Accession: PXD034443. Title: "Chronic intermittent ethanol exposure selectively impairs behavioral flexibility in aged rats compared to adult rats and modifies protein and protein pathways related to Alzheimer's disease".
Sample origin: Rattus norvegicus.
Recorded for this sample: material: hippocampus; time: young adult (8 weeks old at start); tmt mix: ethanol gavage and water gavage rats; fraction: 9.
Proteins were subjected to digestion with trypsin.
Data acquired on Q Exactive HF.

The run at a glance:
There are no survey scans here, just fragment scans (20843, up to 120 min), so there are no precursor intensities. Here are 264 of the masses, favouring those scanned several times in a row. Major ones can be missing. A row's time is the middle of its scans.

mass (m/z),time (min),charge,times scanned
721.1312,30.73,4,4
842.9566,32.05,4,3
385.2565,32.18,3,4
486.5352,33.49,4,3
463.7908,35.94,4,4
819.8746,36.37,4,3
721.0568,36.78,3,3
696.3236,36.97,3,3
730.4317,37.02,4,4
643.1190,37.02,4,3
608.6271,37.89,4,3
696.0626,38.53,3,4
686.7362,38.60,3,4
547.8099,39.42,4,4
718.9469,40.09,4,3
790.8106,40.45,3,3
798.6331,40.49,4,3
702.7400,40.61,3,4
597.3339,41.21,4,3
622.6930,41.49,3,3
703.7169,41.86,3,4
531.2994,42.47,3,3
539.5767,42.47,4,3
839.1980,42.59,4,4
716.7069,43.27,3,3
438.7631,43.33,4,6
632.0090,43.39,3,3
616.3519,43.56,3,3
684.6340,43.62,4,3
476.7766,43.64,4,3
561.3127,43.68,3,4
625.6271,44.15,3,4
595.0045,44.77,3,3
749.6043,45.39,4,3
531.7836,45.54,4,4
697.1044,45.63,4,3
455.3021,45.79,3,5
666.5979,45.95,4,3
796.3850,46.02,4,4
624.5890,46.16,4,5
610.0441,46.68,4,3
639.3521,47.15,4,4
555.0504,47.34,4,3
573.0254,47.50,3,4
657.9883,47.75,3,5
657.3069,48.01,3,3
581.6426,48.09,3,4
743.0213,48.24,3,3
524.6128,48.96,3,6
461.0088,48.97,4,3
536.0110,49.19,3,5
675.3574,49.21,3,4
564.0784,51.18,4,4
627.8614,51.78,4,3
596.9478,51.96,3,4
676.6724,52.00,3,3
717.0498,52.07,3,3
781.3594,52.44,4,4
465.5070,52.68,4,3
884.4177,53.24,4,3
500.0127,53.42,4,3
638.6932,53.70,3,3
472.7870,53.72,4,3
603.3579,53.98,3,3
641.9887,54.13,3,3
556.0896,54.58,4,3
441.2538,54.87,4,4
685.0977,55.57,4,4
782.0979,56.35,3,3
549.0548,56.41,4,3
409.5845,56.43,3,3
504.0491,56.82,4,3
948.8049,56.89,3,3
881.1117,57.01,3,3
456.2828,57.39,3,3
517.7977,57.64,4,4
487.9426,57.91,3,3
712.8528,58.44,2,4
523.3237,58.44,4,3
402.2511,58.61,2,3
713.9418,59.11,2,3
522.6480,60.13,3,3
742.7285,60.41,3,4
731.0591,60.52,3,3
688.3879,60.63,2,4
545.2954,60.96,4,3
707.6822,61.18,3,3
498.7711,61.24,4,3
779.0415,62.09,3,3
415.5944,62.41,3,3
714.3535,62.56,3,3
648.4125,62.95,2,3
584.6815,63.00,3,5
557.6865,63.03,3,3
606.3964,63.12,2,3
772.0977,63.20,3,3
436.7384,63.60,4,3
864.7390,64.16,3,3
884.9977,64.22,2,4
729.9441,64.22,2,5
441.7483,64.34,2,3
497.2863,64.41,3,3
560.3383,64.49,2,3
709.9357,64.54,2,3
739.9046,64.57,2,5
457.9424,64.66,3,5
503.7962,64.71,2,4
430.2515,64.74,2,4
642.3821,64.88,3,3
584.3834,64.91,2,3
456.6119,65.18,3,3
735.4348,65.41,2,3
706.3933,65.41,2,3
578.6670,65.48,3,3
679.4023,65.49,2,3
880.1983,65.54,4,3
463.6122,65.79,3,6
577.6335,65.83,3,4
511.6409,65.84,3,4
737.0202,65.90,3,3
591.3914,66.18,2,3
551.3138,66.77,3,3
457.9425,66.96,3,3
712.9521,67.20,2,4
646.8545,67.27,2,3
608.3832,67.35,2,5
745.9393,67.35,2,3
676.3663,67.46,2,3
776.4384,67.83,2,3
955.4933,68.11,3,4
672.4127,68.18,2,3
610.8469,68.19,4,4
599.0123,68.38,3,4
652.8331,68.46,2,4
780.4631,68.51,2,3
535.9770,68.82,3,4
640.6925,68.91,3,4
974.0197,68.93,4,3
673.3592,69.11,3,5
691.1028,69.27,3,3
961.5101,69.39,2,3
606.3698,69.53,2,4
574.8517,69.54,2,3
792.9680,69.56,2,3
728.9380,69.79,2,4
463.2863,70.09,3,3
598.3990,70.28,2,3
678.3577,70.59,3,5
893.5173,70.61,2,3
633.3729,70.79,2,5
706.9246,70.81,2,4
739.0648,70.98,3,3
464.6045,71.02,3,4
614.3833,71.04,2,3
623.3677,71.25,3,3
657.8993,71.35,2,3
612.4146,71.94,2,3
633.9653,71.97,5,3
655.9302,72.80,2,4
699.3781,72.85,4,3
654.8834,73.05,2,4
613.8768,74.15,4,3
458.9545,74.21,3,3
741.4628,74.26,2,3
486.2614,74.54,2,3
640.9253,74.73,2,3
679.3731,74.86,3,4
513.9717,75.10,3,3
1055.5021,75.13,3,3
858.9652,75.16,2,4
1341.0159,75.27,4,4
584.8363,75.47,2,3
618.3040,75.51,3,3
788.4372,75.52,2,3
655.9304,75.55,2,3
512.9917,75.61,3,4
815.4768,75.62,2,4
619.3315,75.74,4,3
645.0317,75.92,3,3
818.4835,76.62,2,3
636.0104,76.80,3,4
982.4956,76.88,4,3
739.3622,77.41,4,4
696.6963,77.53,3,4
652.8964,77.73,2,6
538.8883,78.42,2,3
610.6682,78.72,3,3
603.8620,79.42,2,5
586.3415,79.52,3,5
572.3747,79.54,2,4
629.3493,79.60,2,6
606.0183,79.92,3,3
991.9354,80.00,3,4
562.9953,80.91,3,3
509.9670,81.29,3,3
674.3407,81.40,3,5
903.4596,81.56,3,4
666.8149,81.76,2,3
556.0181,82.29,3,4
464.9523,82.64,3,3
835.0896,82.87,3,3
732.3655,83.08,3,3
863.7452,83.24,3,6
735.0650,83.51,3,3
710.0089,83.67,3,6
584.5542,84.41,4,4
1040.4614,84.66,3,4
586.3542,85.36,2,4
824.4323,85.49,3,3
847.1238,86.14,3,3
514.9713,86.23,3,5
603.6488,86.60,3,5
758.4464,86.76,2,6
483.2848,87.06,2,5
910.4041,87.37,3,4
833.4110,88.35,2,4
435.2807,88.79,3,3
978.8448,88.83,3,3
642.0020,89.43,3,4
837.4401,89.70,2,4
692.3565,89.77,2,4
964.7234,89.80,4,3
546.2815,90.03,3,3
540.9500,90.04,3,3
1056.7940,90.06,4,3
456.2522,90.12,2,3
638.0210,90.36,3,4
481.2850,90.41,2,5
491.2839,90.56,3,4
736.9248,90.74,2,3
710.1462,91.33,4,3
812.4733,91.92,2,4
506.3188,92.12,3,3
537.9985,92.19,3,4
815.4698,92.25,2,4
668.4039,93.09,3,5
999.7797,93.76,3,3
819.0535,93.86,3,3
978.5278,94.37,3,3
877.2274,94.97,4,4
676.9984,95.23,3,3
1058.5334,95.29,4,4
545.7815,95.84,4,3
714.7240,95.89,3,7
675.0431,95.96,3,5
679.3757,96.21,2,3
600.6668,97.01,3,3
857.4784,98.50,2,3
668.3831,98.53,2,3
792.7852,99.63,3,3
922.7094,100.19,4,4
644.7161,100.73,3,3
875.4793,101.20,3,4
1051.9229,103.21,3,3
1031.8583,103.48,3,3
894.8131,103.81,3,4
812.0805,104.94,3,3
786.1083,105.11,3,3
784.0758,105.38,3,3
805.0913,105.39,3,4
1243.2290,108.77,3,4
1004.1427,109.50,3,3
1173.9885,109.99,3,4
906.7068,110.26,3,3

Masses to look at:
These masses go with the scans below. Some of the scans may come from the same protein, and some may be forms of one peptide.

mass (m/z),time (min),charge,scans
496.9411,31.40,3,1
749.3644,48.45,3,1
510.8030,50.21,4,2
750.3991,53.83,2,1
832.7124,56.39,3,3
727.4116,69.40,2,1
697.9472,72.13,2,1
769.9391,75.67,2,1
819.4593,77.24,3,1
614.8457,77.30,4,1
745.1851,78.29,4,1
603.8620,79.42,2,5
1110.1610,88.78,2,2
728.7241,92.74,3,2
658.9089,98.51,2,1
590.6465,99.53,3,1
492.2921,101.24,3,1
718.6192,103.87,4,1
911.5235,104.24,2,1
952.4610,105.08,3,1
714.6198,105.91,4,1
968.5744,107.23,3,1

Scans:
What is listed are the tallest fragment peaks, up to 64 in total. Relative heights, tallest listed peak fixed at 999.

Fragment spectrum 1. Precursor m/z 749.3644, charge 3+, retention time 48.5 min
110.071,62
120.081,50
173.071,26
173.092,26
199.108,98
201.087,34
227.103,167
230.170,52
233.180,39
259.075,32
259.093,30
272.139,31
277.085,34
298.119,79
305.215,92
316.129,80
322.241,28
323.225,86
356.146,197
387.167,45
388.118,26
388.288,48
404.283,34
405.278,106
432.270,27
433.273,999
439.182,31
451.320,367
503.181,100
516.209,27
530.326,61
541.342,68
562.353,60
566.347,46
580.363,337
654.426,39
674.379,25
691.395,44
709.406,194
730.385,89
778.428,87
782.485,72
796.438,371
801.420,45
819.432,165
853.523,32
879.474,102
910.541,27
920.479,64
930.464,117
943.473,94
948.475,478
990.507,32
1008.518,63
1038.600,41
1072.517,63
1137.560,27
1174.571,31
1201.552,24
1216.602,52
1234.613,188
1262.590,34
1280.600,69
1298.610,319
What each peak is: 451.32 is y1; 580.36 is y2; 709.41 is y3; 796.44 is y4; 943.47 is y5; 1072.52 is y6; 1201.55 is y7; 1298.61 is y8; 433.27 is b1; 530.33 is b2; 819.43 is b4; 948.48 is b5; 1174.57 is b7; 562.35 is y2-H2O; 691.40 is y3-H2O; 778.43 is y4-H2O; 879.47 is y5-CH4SO; 1008.52 is y6-CH4SO; 1137.56 is y7-CH4SO; 1234.61 is y8-CH4SO; 1280.60 is y8-H2O; 730.39 is b3-H2O; 801.42 is b4-H2O; 930.46 is b5-H2O; 405.28 is a1; 920.48 is a5; 173.09 is AE-CO internal; 199.11 is EP-CO internal; 201.09 is AE internal; 227.10 is EP internal; 259.08 is EM[Oxidation]-H2O internal; 259.09 is EE internal; 277.09 is EM[Oxidation] internal; 316.13 is PW[Dioxidation] internal; 356.15 is EPE internal; 387.17 is PW[Dioxidation]A internal; 503.18 is PEEM[Oxidation] internal; 516.21 is PW[Dioxidation]AE internal; 305.22 is intact tag
Sequences that fit: {"[TMTpro]-QPW[Dioxidation]AEPEEM[Oxidation]SEEK[TMTpro]": "90%"}

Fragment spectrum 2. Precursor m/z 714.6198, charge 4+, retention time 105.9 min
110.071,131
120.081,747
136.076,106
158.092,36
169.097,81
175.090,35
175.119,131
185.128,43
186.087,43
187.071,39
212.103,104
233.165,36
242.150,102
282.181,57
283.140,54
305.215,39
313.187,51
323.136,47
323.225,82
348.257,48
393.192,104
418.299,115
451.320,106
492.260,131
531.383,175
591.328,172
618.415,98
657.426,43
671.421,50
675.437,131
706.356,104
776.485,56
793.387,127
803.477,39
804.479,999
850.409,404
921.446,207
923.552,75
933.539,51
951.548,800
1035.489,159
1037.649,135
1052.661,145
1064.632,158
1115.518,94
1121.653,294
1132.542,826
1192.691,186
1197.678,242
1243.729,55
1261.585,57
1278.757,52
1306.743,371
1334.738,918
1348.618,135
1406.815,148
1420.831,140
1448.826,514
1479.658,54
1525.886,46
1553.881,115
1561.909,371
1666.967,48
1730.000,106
What each peak is: 175.12 is y1; 393.19 is y3; 492.26 is y4; 591.33 is y5; 706.36 is y6; 793.39 is y7; 850.41 is y8; 921.45 is y9; 1035.49 is y10; 1132.54 is y11; 1261.59 is y12; 1348.62 is y13; 1479.66 is y14; 418.30 is b1; 531.38 is b2; 618.42 is b3; 675.44 is b4; 804.48 is b5; 951.55 is b6; 1064.63 is b7; 1121.65 is b8; 1192.69 is b9; 158.09 is y1-NH3; 1115.52 is y11-NH3; 657.43 is b4-H2O; 933.54 is b6-H2O; 776.49 is a5; 923.55 is a6; 185.13 is AL internal; 186.09 is NA internal; 187.07 is GE internal; 212.10 is PN internal; 242.15 is IGA internal; 283.14 is PNA internal; 313.19 is GALA internal; 120.08 is Imm-F; 305.22 is intact tag
Sequences that fit: {"[TMTpro]-LISGEFIGALAMSEPNAGSDVVSMR": "99%"}

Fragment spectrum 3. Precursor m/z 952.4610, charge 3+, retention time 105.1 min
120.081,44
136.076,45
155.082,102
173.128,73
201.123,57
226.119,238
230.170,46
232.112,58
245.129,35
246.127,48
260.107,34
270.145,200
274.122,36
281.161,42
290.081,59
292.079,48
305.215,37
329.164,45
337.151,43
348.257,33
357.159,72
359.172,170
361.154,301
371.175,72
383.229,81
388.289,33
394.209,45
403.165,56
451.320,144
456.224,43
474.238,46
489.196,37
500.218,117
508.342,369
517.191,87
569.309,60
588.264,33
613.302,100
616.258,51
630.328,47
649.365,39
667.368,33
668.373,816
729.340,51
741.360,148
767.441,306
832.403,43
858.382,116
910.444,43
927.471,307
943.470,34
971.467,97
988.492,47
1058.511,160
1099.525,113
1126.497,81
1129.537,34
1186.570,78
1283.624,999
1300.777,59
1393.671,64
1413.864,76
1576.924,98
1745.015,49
What each peak is: 451.32 is y1; 508.34 is y2; 668.37 is y3; 767.44 is y4; 927.47 is y5; 1058.51 is y6; 1186.57 is y8; 1283.62 is y9; 201.12 is b2; 361.15 is b3; 474.24 is b4; 832.40 is b7; 910.44 is y5-NH3; 456.22 is b4-H2O; 173.13 is a2; 155.08 is PG internal; 226.12 is QP internal; 232.11 is C[Carbamidomethyl]V-CO internal; 245.13 is PF internal; 246.13 is LC[Carbamidomethyl]-CO internal; 260.11 is C[Carbamidomethyl]V internal; 274.12 is LC[Carbamidomethyl] internal; 290.08 is C[Carbamidomethyl]E internal; 292.08 is MC[Carbamidomethyl] internal; 357.16 is PGAM internal; 359.17 is PFN internal; 371.18 is C[Carbamidomethyl]IP internal; 403.17 is LC[Carbamidomethyl]E internal; 500.22 is PLC[Carbamidomethyl]E internal; 517.19 is PGAMC[Carbamidomethyl] internal; 569.31 is PFNPL internal; 613.30 is PLC[Carbamidomethyl]EL internal; 616.26 is PGAMC[Carbamidomethyl]V internal; 729.34 is PFNPLC[Carbamidomethyl] internal; 741.36 is PLC[Carbamidomethyl]ELQ internal; 120.08 is Imm-F; 305.22 is intact tag
Sequences that fit: {"SLC[Carbamidomethyl]IPFNPLC[Carbamidomethyl]ELQPGAMC[Carbamidomethyl]VC[Carbamidomethyl]GK[TMTpro]": "99%"}

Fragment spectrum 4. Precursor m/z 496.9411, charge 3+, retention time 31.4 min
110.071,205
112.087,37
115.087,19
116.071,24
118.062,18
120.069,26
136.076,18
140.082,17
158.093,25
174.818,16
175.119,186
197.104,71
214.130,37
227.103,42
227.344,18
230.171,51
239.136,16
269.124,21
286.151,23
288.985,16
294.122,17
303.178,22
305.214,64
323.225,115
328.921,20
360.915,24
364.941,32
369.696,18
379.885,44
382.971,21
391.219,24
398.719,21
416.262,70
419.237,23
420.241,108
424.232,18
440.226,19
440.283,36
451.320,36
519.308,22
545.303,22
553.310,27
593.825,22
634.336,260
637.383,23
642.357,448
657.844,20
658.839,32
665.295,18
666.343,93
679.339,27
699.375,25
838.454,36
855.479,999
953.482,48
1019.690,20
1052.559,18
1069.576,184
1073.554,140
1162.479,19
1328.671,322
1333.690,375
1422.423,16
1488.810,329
What each peak is: 175.12 is y1; 303.18 is y2; 416.26 is y3; 545.30 is y4; 642.36 is y5; 855.48 is y7; 1069.58 is y9; 420.24 is b1; 519.31 is b2; 634.34 is b3; 424.23 is b5²⁺; 1073.55 is b7; 593.83 is b8²⁺; 158.09 is y1-NH3; 286.15 is y2-NH3; 391.22 is y6-NH3²⁺; 838.45 is y7-NH3; 419.24 is y7-H2O²⁺; 953.48 is y8-NH3; 1488.81 is p; 214.13 is GR internal; 227.10 is PE internal; 440.23 is GRPE internal; 112.09 is Imm-R-NH3; 305.21 is intact tag
Sequences that fit: {"[TMTpro]-DVDGRPEIQR": "99%"}

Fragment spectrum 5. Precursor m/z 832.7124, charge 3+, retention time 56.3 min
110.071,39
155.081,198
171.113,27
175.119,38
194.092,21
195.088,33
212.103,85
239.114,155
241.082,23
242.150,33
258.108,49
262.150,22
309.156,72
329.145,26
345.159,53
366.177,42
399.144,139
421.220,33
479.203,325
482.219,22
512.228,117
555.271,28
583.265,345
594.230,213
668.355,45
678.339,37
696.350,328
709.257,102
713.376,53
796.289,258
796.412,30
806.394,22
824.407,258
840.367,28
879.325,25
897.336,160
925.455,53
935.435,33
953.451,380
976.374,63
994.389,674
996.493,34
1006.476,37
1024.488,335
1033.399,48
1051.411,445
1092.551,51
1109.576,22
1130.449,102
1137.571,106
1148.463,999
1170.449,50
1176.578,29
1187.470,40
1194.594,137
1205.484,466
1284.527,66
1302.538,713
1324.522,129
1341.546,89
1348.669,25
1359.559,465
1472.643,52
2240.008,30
What each peak is: nothing assigned
Sequences that fit: not identified

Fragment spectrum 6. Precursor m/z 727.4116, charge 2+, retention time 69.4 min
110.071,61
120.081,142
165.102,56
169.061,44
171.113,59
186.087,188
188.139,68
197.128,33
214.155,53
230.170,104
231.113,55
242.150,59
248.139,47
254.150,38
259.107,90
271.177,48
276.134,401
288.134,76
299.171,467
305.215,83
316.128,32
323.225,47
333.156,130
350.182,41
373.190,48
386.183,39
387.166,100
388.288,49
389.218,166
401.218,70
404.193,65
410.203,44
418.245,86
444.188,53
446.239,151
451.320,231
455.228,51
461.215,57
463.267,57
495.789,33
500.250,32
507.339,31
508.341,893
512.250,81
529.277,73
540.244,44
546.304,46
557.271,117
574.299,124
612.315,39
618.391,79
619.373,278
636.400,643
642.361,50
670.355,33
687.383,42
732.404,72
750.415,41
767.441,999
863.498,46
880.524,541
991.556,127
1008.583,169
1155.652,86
What each peak is: 451.32 is y1; 508.34 is y2; 636.40 is y3; 767.44 is y4; 880.52 is y5; 1008.58 is y6; 1155.65 is y7; 642.36 is y8²⁺; 171.11 is b2; 299.17 is b3; 446.24 is b4; 574.30 is b5; 687.38 is b6; 618.39 is y3-H2O; 619.37 is y3-NH3; 750.42 is y4-NH3; 863.50 is y5-NH3; 991.56 is y6-NH3; 557.27 is b5-NH3; 670.36 is b6-NH3; 271.18 is a3; 418.25 is a4; 546.30 is a5; 186.09 is GQ internal; 214.16 is QL-CO internal; 242.15 is QL internal; 248.14 is QF-CO internal; 276.13 is QF internal; 333.16 is GQF internal; 373.19 is QLM internal; 389.22 is FQL internal; 404.19 is QFQ internal; 461.22 is GQFQ internal; 120.08 is Imm-F; 305.22 is intact tag
Sequences that fit: {"IGQFQLMQGK[TMTpro]": "99%"}

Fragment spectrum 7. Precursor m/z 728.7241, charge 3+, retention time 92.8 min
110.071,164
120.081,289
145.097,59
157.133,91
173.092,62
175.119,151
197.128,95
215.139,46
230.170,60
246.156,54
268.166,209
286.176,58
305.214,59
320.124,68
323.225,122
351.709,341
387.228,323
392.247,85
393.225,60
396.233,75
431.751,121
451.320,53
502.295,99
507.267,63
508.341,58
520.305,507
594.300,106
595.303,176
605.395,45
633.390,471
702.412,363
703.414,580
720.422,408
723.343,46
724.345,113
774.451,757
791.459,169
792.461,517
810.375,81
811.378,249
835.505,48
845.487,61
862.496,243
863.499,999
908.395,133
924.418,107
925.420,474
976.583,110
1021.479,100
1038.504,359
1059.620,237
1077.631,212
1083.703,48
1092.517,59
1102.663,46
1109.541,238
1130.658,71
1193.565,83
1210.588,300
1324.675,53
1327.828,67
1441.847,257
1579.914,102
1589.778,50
What each peak is: 175.12 is y1; 246.16 is y2; 393.23 is y3; 507.27 is y4; 594.30 is y5; 723.34 is y6; 810.38 is y7; 924.42 is y8; 392.25 is b1; 520.31 is b2; 633.39 is b3; 720.42 is b4; 791.46 is b5; 862.50 is b6; 502.30 is b2-H2O; 702.41 is b4-H2O; 605.40 is a3; 268.17 is AIT-H2O internal; 286.18 is AIT internal; 120.08 is Imm-F; 305.21 is intact tag
Sequences that fit: {"[TMTpro]-SQLSAAITALNSESNFAR": "99%"}

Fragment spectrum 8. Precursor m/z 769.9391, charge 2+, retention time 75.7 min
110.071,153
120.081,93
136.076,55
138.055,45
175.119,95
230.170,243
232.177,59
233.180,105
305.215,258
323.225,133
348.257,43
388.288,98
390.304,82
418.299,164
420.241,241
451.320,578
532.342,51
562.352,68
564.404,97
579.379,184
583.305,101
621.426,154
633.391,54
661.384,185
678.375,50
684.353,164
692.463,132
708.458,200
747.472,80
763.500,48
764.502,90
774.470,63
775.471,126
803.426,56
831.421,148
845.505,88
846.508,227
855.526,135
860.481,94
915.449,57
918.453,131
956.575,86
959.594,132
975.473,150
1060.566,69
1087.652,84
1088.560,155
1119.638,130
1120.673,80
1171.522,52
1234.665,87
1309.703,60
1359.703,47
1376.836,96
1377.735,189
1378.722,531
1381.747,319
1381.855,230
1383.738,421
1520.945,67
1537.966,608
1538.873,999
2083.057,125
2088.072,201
What each peak is: 451.32 is y1; 564.40 is y2; 621.43 is y3; 708.46 is y4; 855.53 is y5; 956.58 is y6; 1119.64 is y7; 420.24 is b1; 583.31 is b2; 684.35 is b3; 831.42 is b4; 918.45 is b5; 975.47 is b6; 1088.56 is b7; 803.43 is a4; 1060.57 is a7; 1538.87 is p; 120.08 is Imm-F; 136.08 is Imm-Y; 305.22 is intact tag
Sequences that fit: {"[TMTpro]-DYTFSGLK[TMTpro]": "99%"}

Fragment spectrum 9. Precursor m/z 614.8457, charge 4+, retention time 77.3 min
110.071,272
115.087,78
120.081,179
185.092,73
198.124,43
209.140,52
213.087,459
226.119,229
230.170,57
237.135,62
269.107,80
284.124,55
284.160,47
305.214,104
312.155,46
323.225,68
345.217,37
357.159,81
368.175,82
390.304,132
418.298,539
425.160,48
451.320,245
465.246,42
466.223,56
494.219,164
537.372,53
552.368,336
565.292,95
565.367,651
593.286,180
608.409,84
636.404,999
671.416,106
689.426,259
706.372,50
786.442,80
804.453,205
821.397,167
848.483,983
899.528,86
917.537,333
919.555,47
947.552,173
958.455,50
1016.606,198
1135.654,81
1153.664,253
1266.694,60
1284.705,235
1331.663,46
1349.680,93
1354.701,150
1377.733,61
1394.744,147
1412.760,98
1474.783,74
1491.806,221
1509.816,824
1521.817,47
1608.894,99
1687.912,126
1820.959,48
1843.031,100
What each peak is: 451.32 is y1; 552.37 is y2; 689.43 is y3; 345.22 is y3²⁺; 804.45 is y4; 917.54 is y5; 1016.61 is y6; 1153.66 is y7; 1284.71 is y8; 1412.76 is y9; 1509.82 is y10; 1608.89 is y11; 1820.96 is y13; 418.30 is b1; 565.37 is b2; 636.40 is b3; 848.48 is b5; 947.55 is b6; 671.42 is y3-H2O; 786.44 is y4-H2O; 899.53 is y5-H2O; 1135.65 is y7-H2O; 1266.69 is y8-H2O; 1394.74 is y9-H2O; 1491.81 is y10-H2O; 1521.82 is b11-H2O; 390.30 is a1; 537.37 is a2; 608.41 is a3; 919.56 is a6; 185.09 is PD-CO internal; 198.12 is PQ-CO internal; 209.14 is HV-CO internal; 213.09 is PD internal; 226.12 is PQ internal; 237.14 is HV internal; 269.11 is MH internal; 284.12 is APD internal; 312.16 is PDV internal; 357.16 is PQM internal; 368.18 is MHV internal; 465.25 is HVID internal; 494.22 is PQMH internal; 593.29 is PQMHV internal; 706.37 is PQMHVI internal; 110.07 is Imm-H; 120.08 is Imm-F; 305.21 is intact tag
Sequences that fit: {"[TMTpro]-IFAPDVPQMHVIDHTK[TMTpro]": "99%"}

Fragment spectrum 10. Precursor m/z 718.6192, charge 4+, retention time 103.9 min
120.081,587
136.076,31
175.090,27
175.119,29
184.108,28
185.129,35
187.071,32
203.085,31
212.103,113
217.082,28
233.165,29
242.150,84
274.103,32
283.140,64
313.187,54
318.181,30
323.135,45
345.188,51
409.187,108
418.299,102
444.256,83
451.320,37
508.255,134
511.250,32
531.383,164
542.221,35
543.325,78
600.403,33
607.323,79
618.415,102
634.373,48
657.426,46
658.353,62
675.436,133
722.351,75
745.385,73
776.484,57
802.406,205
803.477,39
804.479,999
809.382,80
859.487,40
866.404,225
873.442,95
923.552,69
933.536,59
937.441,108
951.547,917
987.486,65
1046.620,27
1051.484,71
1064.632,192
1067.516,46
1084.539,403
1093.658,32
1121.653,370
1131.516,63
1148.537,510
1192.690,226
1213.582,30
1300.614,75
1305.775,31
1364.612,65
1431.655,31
Relative to scan 2, this peptide measures about 16.00 Da heavier. The peaks in common include that scan's b3, b4, b5, b6, b7, b8, b9 and y1. Shifted by that mass: scan 2's y3 to 409.19, y4 to 508.26, y5 to 607.32, y6 to 722.35, y7 to 809.38.
What each peak is: 175.12 is y1; 409.19 is y3; 508.26 is y4; 607.32 is y5; 722.35 is y6; 809.38 is y7; 866.40 is y8; 937.44 is y9; 1051.48 is y10; 1148.54 is y11; 1364.61 is y13; 418.30 is b1; 531.38 is b2; 618.42 is b3; 675.44 is b4; 804.48 is b5; 951.55 is b6; 1064.63 is b7; 1121.65 is b8; 1192.69 is b9; 1305.78 is b10; 345.19 is y3-CH4SO; 444.26 is y4-CH4SO; 543.33 is y5-CH4SO; 658.35 is y6-CH4SO; 745.39 is y7-CH4SO; 802.41 is y8-CH4SO; 873.44 is y9-CH4SO; 987.49 is y10-CH4SO; 1084.54 is y11-CH4SO; 1131.52 is y11-NH3; 1213.58 is y12-CH4SO; 1300.61 is y13-CH4SO; 1431.66 is y14-CH4SO; 600.40 is b3-H2O; 657.43 is b4-H2O; 933.54 is b6-H2O; 1046.62 is b7-H2O; 776.48 is a5; 923.55 is a6; 1093.66 is a8; 175.09 is AM-CO internal; 184.11 is PN-CO internal; 185.13 is AL internal; 187.07 is GE internal; 203.09 is AM internal; 212.10 is PN internal; 217.08 is SE internal; 242.15 is IGA internal; 274.10 is SGE internal; 283.14 is PNA internal; 313.19 is GALA internal; 318.18 is FIG internal; 542.22 is PNAGSD internal; 120.08 is Imm-F
Sequences that fit: {"[TMTpro]-LISGEFIGALAMSEPNAGSDVVSM[Oxidation]R": "99%"}

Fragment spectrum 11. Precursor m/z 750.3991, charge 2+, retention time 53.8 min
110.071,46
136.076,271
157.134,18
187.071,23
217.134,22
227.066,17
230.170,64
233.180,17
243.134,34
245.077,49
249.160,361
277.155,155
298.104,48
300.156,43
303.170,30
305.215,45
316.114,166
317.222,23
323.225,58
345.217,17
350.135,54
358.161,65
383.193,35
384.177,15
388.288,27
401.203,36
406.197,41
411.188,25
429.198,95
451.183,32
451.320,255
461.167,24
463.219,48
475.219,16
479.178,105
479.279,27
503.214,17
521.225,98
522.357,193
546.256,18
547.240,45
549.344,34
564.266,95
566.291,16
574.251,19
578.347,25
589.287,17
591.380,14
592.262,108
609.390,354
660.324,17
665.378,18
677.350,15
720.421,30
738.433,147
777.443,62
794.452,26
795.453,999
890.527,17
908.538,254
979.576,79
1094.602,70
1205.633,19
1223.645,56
What each peak is: 451.32 is y1; 522.36 is y2; 609.39 is y3; 738.43 is y4; 795.45 is y5; 908.54 is y6; 979.58 is y7; 1094.60 is y8; 1223.65 is y9; 277.16 is b2; 406.20 is b3; 521.23 is b4; 592.26 is b5; 591.38 is y3-H2O; 720.42 is y4-H2O; 777.44 is y5-H2O; 890.53 is y6-H2O; 1205.63 is y9-H2O; 503.21 is b4-H2O; 574.25 is b5-H2O; 249.16 is a2; 564.27 is a5; 187.07 is DA internal; 227.07 is ED-H2O internal; 243.13 is IE internal; 245.08 is ED internal; 298.10 is EDA-H2O internal; 300.16 is DAI internal; 316.11 is EDA internal; 358.16 is IED internal; 429.20 is IEDA internal; 136.08 is Imm-Y; 305.22 is intact tag
Sequences that fit: {"YIEDAIGESAK[TMTpro]": "99%"}

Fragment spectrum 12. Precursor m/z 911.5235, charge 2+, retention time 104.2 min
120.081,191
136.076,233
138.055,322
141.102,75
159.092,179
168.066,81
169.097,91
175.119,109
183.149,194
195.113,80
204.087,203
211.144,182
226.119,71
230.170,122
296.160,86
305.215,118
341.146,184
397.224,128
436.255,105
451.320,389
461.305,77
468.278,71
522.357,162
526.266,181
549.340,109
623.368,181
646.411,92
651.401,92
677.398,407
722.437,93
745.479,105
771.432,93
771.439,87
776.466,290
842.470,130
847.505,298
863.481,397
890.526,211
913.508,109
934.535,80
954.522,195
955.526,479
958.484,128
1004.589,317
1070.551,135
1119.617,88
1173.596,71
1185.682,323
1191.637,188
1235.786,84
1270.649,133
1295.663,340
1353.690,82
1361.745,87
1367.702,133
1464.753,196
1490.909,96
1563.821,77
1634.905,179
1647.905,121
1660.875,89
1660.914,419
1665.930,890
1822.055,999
What each peak is: 175.12 is y1; 1004.59 is y8; 1119.62 is y9; 1361.75 is y11; 461.31 is b2; 120.08 is Imm-F; 305.22 is intact tag
Sequences that fit: {"[TMTpro]-GVLEDIQLNLFTR": "90%"}

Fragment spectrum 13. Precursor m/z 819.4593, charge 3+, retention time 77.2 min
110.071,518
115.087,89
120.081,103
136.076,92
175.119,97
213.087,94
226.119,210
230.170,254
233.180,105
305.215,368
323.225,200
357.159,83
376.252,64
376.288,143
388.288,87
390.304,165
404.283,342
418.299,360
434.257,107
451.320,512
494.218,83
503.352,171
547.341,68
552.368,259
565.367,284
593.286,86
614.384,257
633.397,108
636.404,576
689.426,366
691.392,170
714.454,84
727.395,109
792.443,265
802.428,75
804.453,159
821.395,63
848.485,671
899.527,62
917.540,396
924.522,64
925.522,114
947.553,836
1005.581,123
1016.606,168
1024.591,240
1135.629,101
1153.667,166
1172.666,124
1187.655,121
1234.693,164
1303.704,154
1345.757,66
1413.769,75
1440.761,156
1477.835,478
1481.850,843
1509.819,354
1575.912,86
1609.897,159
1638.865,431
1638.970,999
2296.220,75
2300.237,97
The same neutral mass as scan 9, at another charge and at about the same time. The peaks in common include that scan's y1, y2, y3, y4, y5, y6, y7 and y10.
What each peak is: 451.32 is y1; 552.37 is y2; 689.43 is y3; 804.45 is y4; 917.54 is y5; 1016.61 is y6; 1153.67 is y7; 1509.82 is y10; 418.30 is b1; 565.37 is b2; 636.40 is b3; 848.49 is b5; 947.55 is b6; 1172.67 is b8; 1303.70 is b9; 1440.76 is b10; 899.53 is y5-H2O; 390.30 is a1; 213.09 is PD internal; 226.12 is PQ internal; 357.16 is PQM internal; 494.22 is PQMH internal; 593.29 is PQMHV internal; 110.07 is Imm-H; 120.08 is Imm-F; 305.22 is intact tag
Sequences that fit: {"[TMTpro]-IFAPDVPQMHVIDHTK[TMTpro]": "99%"}

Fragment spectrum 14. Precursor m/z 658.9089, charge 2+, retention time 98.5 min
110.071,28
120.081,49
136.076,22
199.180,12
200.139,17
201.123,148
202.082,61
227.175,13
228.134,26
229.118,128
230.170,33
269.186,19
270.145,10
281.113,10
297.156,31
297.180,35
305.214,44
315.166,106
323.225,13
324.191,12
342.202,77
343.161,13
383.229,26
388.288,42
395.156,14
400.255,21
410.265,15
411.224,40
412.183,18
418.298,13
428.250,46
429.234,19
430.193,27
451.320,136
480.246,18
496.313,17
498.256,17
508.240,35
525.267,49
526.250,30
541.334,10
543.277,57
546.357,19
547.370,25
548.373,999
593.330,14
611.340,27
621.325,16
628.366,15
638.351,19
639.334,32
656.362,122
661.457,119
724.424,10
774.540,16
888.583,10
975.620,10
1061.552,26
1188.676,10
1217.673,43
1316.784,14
What each peak is: 451.32 is y1; 548.37 is y2; 661.46 is y3; 774.54 is y4; 888.58 is y5; 975.62 is y6; 229.12 is b2; 342.20 is b3; 429.23 is b4; 543.28 is b5; 656.36 is b6; 324.19 is b3-H2O; 411.22 is b4-H2O; 525.27 is b5-H2O; 526.25 is b5-NH3; 638.35 is b6-H2O; 639.33 is b6-NH3; 201.12 is a2; 628.37 is a6; 199.18 is IL-CO internal; 200.14 is NL-CO internal; 202.08 is SN internal; 227.18 is IL internal; 228.13 is NL internal; 297.16 is LSN-H2O internal; 315.17 is LSN internal; 428.25 is ILSN internal; 305.21 is intact tag
Sequences that fit: {"DILSNLIPK[TMTpro]": "99%"}

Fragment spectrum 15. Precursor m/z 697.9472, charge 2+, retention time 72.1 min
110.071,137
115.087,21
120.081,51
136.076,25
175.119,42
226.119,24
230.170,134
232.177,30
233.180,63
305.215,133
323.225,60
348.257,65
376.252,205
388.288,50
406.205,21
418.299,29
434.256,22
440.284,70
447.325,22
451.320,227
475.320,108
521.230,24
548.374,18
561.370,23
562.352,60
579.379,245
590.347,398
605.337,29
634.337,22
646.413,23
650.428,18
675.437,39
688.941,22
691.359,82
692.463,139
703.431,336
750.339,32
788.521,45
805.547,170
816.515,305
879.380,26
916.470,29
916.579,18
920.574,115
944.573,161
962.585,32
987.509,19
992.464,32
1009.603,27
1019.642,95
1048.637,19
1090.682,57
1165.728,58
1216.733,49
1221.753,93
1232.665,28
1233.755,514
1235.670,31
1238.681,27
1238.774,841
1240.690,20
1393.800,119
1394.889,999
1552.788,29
What each peak is: 451.32 is y1; 579.38 is y2; 692.46 is y3; 805.55 is y4; 920.57 is y5; 1019.64 is y6; 376.25 is b1; 475.32 is b2; 590.35 is b3; 703.43 is b4; 816.52 is b5; 944.57 is b6; 561.37 is y2-H2O; 675.44 is y3-NH3; 788.52 is y4-NH3; 348.26 is a1; 447.33 is a2; 562.35 is a3; 916.58 is a6; 688.94 is p-H2O²⁺; 1394.89 is p; 305.22 is intact tag
Sequences that fit: {"[TMTpro]-AVDLIQK[TMTpro]": "99%"}

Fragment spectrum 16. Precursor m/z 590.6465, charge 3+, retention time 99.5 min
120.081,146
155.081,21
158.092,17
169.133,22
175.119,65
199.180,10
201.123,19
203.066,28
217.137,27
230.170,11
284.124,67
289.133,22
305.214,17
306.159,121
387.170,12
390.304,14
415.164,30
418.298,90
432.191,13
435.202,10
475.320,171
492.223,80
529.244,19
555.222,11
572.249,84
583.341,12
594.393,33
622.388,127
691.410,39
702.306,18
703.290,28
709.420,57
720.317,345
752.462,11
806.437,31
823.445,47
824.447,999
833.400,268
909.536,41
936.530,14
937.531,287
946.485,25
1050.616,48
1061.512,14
What each peak is: 175.12 is y1; 306.16 is y2; 435.20 is y3; 492.22 is y4; 720.32 is y6; 833.40 is y7; 946.49 is y8; 1061.51 is y9; 418.30 is b1; 475.32 is b2; 622.39 is b3; 709.42 is b4; 824.45 is b5; 937.53 is b6; 1050.62 is b7; 158.09 is y1-NH3; 289.13 is y2-NH3; 572.25 is y5-NH3; 702.31 is y6-H2O; 703.29 is y6-NH3; 691.41 is b4-H2O; 806.44 is b5-H2O; 390.30 is a1; 594.39 is a3; 909.54 is a6; 155.08 is PG internal; 203.07 is SD internal; 284.12 is PGE internal; 415.16 is MPGE internal; 120.08 is Imm-F; 305.21 is intact tag
Sequences that fit: {"[TMTpro]-LGFSDIIMPGEMR": "99%"}

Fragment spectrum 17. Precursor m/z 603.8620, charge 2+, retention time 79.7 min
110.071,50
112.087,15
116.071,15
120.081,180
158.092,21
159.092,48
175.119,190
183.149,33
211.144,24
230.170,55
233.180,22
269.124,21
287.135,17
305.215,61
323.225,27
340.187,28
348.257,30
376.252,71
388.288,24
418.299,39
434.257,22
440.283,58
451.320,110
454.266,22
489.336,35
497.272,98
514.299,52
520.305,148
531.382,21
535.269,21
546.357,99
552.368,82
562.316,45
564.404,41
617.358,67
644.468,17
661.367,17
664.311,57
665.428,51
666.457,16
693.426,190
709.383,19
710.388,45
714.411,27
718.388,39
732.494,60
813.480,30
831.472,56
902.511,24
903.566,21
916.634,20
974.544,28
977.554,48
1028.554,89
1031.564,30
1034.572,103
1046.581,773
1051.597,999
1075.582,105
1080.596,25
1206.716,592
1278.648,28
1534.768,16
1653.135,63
What each peak is: 175.12 is y1; 514.30 is y4; 661.37 is y5; 718.39 is y6; 831.47 is y7; 376.25 is b1; 489.34 is b2; 546.36 is b3; 693.43 is b4; 903.57 is b6; 158.09 is y1-NH3; 287.14 is y2-NH3; 497.27 is y4-NH3; 348.26 is a1; 665.43 is a4; 1206.72 is p; 340.19 is PLE internal; 112.09 is Imm-R-NH3; 120.08 is Imm-F; 305.22 is intact tag
Sequences that fit: {"[TMTpro]-ALGFPLER": "99%"}

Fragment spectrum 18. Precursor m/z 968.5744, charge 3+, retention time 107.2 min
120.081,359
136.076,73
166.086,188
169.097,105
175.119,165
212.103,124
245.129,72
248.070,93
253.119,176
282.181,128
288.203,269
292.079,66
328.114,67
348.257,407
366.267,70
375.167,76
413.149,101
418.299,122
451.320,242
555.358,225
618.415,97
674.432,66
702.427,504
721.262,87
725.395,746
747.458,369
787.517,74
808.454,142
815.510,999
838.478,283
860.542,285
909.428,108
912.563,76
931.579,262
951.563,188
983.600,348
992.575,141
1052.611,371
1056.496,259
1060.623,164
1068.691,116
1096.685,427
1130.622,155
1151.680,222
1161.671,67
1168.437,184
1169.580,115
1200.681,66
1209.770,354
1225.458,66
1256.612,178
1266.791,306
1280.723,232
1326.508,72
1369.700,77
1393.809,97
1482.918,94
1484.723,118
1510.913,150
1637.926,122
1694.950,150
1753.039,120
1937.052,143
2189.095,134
What each peak is: 175.12 is y1; 288.20 is y2; 725.40 is y6; 838.48 is y7; 951.56 is y8; 1052.61 is y9; 1151.68 is y10; 1280.72 is y11; 1393.81 is y12; 1637.93 is y14; 1694.95 is y15; 418.30 is b1; 555.36 is b2; 702.43 is b3; 815.51 is b4; 912.56 is b5; 983.60 is b6; 1096.69 is b7; 1209.77 is b8; 1266.79 is b9; 1510.91 is b11; 1753.04 is b13; 674.43 is a3; 787.52 is a4; 1068.69 is a7; 1482.92 is a11; 169.10 is PA internal; 245.13 is PF internal; 282.18 is IPA internal; 120.08 is Imm-F
Sequences that fit: {"[TMTpro]-LHFIPALIGPFLEVTLIPQPDLR": "99%"}

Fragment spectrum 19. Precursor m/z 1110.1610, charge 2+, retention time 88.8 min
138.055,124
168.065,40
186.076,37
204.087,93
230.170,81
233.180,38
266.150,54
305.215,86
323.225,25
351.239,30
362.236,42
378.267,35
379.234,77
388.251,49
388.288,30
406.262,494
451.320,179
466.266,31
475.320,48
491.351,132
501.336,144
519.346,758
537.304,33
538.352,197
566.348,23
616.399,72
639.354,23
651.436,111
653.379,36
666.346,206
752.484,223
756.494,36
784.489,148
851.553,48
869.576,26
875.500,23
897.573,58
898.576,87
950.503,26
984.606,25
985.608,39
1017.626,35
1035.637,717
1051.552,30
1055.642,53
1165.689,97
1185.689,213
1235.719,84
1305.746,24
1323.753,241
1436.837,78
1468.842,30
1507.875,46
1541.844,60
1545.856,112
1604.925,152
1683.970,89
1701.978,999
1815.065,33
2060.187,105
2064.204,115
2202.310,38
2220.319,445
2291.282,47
What each peak is: 451.32 is y1; 538.35 is y2; 651.44 is y3; 752.48 is y4; 851.55 is y5; 1035.64 is y7; 1235.72 is y9; 406.26 is b1; 519.35 is b2; 616.40 is b3; 784.49 is b5; 897.57 is b6; 984.61 is b7; 1055.64 is b8; 1017.63 is y7-H2O; 501.34 is b2-H2O; 378.27 is a1; 491.35 is a2; 756.49 is a5; 869.58 is a6; 266.15 is PPA internal; 379.23 is LPPA internal; 466.27 is PPAIS internal; 537.30 is PPAISA internal; 305.22 is intact tag
Sequences that fit: {"[TMTpro]-TLPPAISAEPSVTLSK[TMTpro]": "99%"}

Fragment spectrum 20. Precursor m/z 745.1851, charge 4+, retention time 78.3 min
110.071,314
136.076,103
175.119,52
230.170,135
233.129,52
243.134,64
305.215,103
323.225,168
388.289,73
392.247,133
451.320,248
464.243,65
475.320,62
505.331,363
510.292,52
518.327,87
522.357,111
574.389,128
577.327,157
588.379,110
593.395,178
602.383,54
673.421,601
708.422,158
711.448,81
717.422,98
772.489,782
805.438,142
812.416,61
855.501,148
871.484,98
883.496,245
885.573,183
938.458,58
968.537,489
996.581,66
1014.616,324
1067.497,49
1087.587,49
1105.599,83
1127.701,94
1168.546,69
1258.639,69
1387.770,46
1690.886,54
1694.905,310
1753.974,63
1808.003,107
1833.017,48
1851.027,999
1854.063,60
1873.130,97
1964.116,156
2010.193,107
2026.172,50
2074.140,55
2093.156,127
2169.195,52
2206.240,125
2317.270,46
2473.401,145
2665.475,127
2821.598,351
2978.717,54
What each peak is: 451.32 is y1; 522.36 is y2; 593.40 is y3; 708.42 is y4; 871.48 is y5; 968.54 is y6; 1105.60 is y7; 1753.97 is y10; 1851.03 is y11; 1964.12 is y12; 2093.16 is y13; 2206.24 is y14; 2473.40 is y17; 392.25 is b1; 505.33 is b2; 602.38 is b3; 673.42 is b4; 772.49 is b5; 885.57 is b6; 1014.62 is b7; 1127.70 is b8; 1873.13 is b12; 2010.19 is b13; 1087.59 is y7-H2O; 1833.02 is y11-H2O; 574.39 is a3; 243.13 is LE internal; 510.29 is PAVLE internal; 883.50 is PSK[TMTpro]EH internal; 110.07 is Imm-H; 136.08 is Imm-Y; 305.22 is intact tag
Sequences that fit: {"[TMTpro]-SIPAVLEIPSK[TMTpro]EHPYDAAK[TMTpro]": "99%"}

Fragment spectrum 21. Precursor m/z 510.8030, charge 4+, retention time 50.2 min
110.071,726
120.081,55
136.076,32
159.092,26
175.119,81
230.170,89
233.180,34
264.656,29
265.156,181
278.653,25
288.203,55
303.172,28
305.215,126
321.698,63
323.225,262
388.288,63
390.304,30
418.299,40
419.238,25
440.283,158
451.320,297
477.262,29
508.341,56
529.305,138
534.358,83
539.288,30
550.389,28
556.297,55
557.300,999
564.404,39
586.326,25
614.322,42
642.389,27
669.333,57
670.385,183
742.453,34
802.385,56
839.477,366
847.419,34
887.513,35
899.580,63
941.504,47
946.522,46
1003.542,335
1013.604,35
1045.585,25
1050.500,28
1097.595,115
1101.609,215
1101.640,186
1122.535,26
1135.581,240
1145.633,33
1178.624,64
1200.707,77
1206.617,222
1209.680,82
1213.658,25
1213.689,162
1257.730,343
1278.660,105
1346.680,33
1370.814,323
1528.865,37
What each peak is: nothing assigned
Sequences that fit: unassigned

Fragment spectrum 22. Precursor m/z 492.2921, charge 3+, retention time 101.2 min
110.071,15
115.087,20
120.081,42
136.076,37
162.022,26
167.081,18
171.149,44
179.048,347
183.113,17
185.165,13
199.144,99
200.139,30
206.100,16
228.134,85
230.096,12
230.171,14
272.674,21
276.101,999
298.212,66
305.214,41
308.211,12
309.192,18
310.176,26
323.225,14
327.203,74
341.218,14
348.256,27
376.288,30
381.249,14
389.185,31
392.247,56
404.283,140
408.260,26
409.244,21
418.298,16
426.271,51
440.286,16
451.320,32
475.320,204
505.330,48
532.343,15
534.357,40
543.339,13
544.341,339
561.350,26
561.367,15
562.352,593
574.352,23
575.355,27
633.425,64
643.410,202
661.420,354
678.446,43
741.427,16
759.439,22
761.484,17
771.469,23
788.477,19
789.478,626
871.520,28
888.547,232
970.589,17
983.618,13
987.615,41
What each peak is: 179.05 is y1; 276.10 is y2; 389.19 is y3; 404.28 is b1; 475.32 is b2; 562.35 is b3; 661.42 is b4; 789.48 is b5; 888.55 is b6; 987.62 is b7; 544.34 is b3-H2O; 643.41 is b4-H2O; 771.47 is b5-H2O; 871.52 is b6-NH3; 970.59 is b7-NH3; 376.29 is a1; 534.36 is a3; 633.43 is a4; 761.48 is a5; 171.15 is VV-CO internal; 199.14 is VV internal; 200.14 is VQ-CO internal; 228.13 is VQ internal; 298.21 is VVV internal; 327.20 is VQV internal; 426.27 is VQVV internal; 305.21 is intact tag
Sequences that fit: {"[TMTpro]-VASVQVVVIPC[Carbamidomethyl]": "99%"}

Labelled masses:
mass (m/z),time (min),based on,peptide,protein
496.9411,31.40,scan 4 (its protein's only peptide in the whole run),[TMTpro]-DVDGRPEIQR,Cmtm4 (rests on one peptide)
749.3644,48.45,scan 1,[TMTpro]-QPW[Dioxidation]AEPEEM[Oxidation]SEEK[TMTpro],Slc17a7
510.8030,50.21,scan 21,unknown,-
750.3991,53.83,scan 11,YIEDAIGESAK[TMTpro],Slc17a7
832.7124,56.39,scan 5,unknown,-
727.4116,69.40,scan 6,IGQFQLMQGK[TMTpro],Ivd
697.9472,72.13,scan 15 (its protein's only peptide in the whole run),[TMTpro]-AVDLIQK[TMTpro],C4 (or a close relative) (rests on one peptide)
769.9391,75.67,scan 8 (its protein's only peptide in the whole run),[TMTpro]-DYTFSGLK[TMTpro],Rp2 (rests on one peptide)
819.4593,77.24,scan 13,[TMTpro]-IFAPDVPQMHVIDHTK[TMTpro],"ES1 protein homolog, mitochondrial (P56571)"
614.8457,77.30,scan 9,[TMTpro]-IFAPDVPQMHVIDHTK[TMTpro],"ES1 protein homolog, mitochondrial (P56571)"
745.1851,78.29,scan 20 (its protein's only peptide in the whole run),[TMTpro]-SIPAVLEIPSK[TMTpro]EHPYDAAK[TMTpro],Atp6v1f (rests on one peptide)
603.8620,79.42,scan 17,[TMTpro]-ALGFPLER,Cs
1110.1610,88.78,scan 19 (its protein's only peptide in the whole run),[TMTpro]-TLPPAISAEPSVTLSK[TMTpro],Mtdh (rests on one peptide)
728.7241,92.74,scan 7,[TMTpro]-SQLSAAITALNSESNFAR,Cs
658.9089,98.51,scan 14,DILSNLIPK[TMTpro],Cs
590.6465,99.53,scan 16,[TMTpro]-LGFSDIIMPGEMR,Dock4
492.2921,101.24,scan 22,[TMTpro]-VASVQVVVIPC[Carbamidomethyl],Eprs1
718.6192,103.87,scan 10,[TMTpro]-LISGEFIGALAMSEPNAGSDVVSM[Oxidation]R,Ivd
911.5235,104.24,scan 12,[TMTpro]-GVLEDIQLNLFTR,Eprs1
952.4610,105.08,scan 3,SLC[Carbamidomethyl]IPFNPLC[Carbamidomethyl]ELQPGAMC[Carbamidomethyl]VC[Carbamidomethyl]GK[TMTpro],Eprs1
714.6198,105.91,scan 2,[TMTpro]-LISGEFIGALAMSEPNAGSDVVSMR,Ivd
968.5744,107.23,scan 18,[TMTpro]-LHFIPALIGPFLEVTLIPQPDLR,Dock4

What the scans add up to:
- Scans 1 and 11: 2 peptides of Vesicular glutamate transporter 1 (Slc17a7, Q62634). These scans cover residues 273-283 and 495-507 of its 560 residues.
- Scans 2, 6 and 10: 2 peptides of Isovaleryl-CoA dehydrogenase, mitochondrial (Ivd, P12007). These scans cover residues 154-178 and 317-326 of its 424 residues.
- Scans 3, 12 and 22: 3 peptides of Bifunctional glutamate/proline--tRNA ligase (Eprs1, A0A8I6GJ92). These scans cover residues 1306-1316, 1410-1422 and 1485-1506 of its 1519 residues.
- Scans 7, 14 and 17: 3 peptides of Citrate synthase, mitochondrial (Cs, Q8VHF5). These scans cover residues 35-43, 166-183 and 441-448 of its 466 residues.
- Scans 16 and 18: 2 peptides of Dedicator of cytokinesis protein 4 (Dock4, A0A8I5ZNR8). These scans cover residues 389-401 and 1060-1082 of its 1978 residues.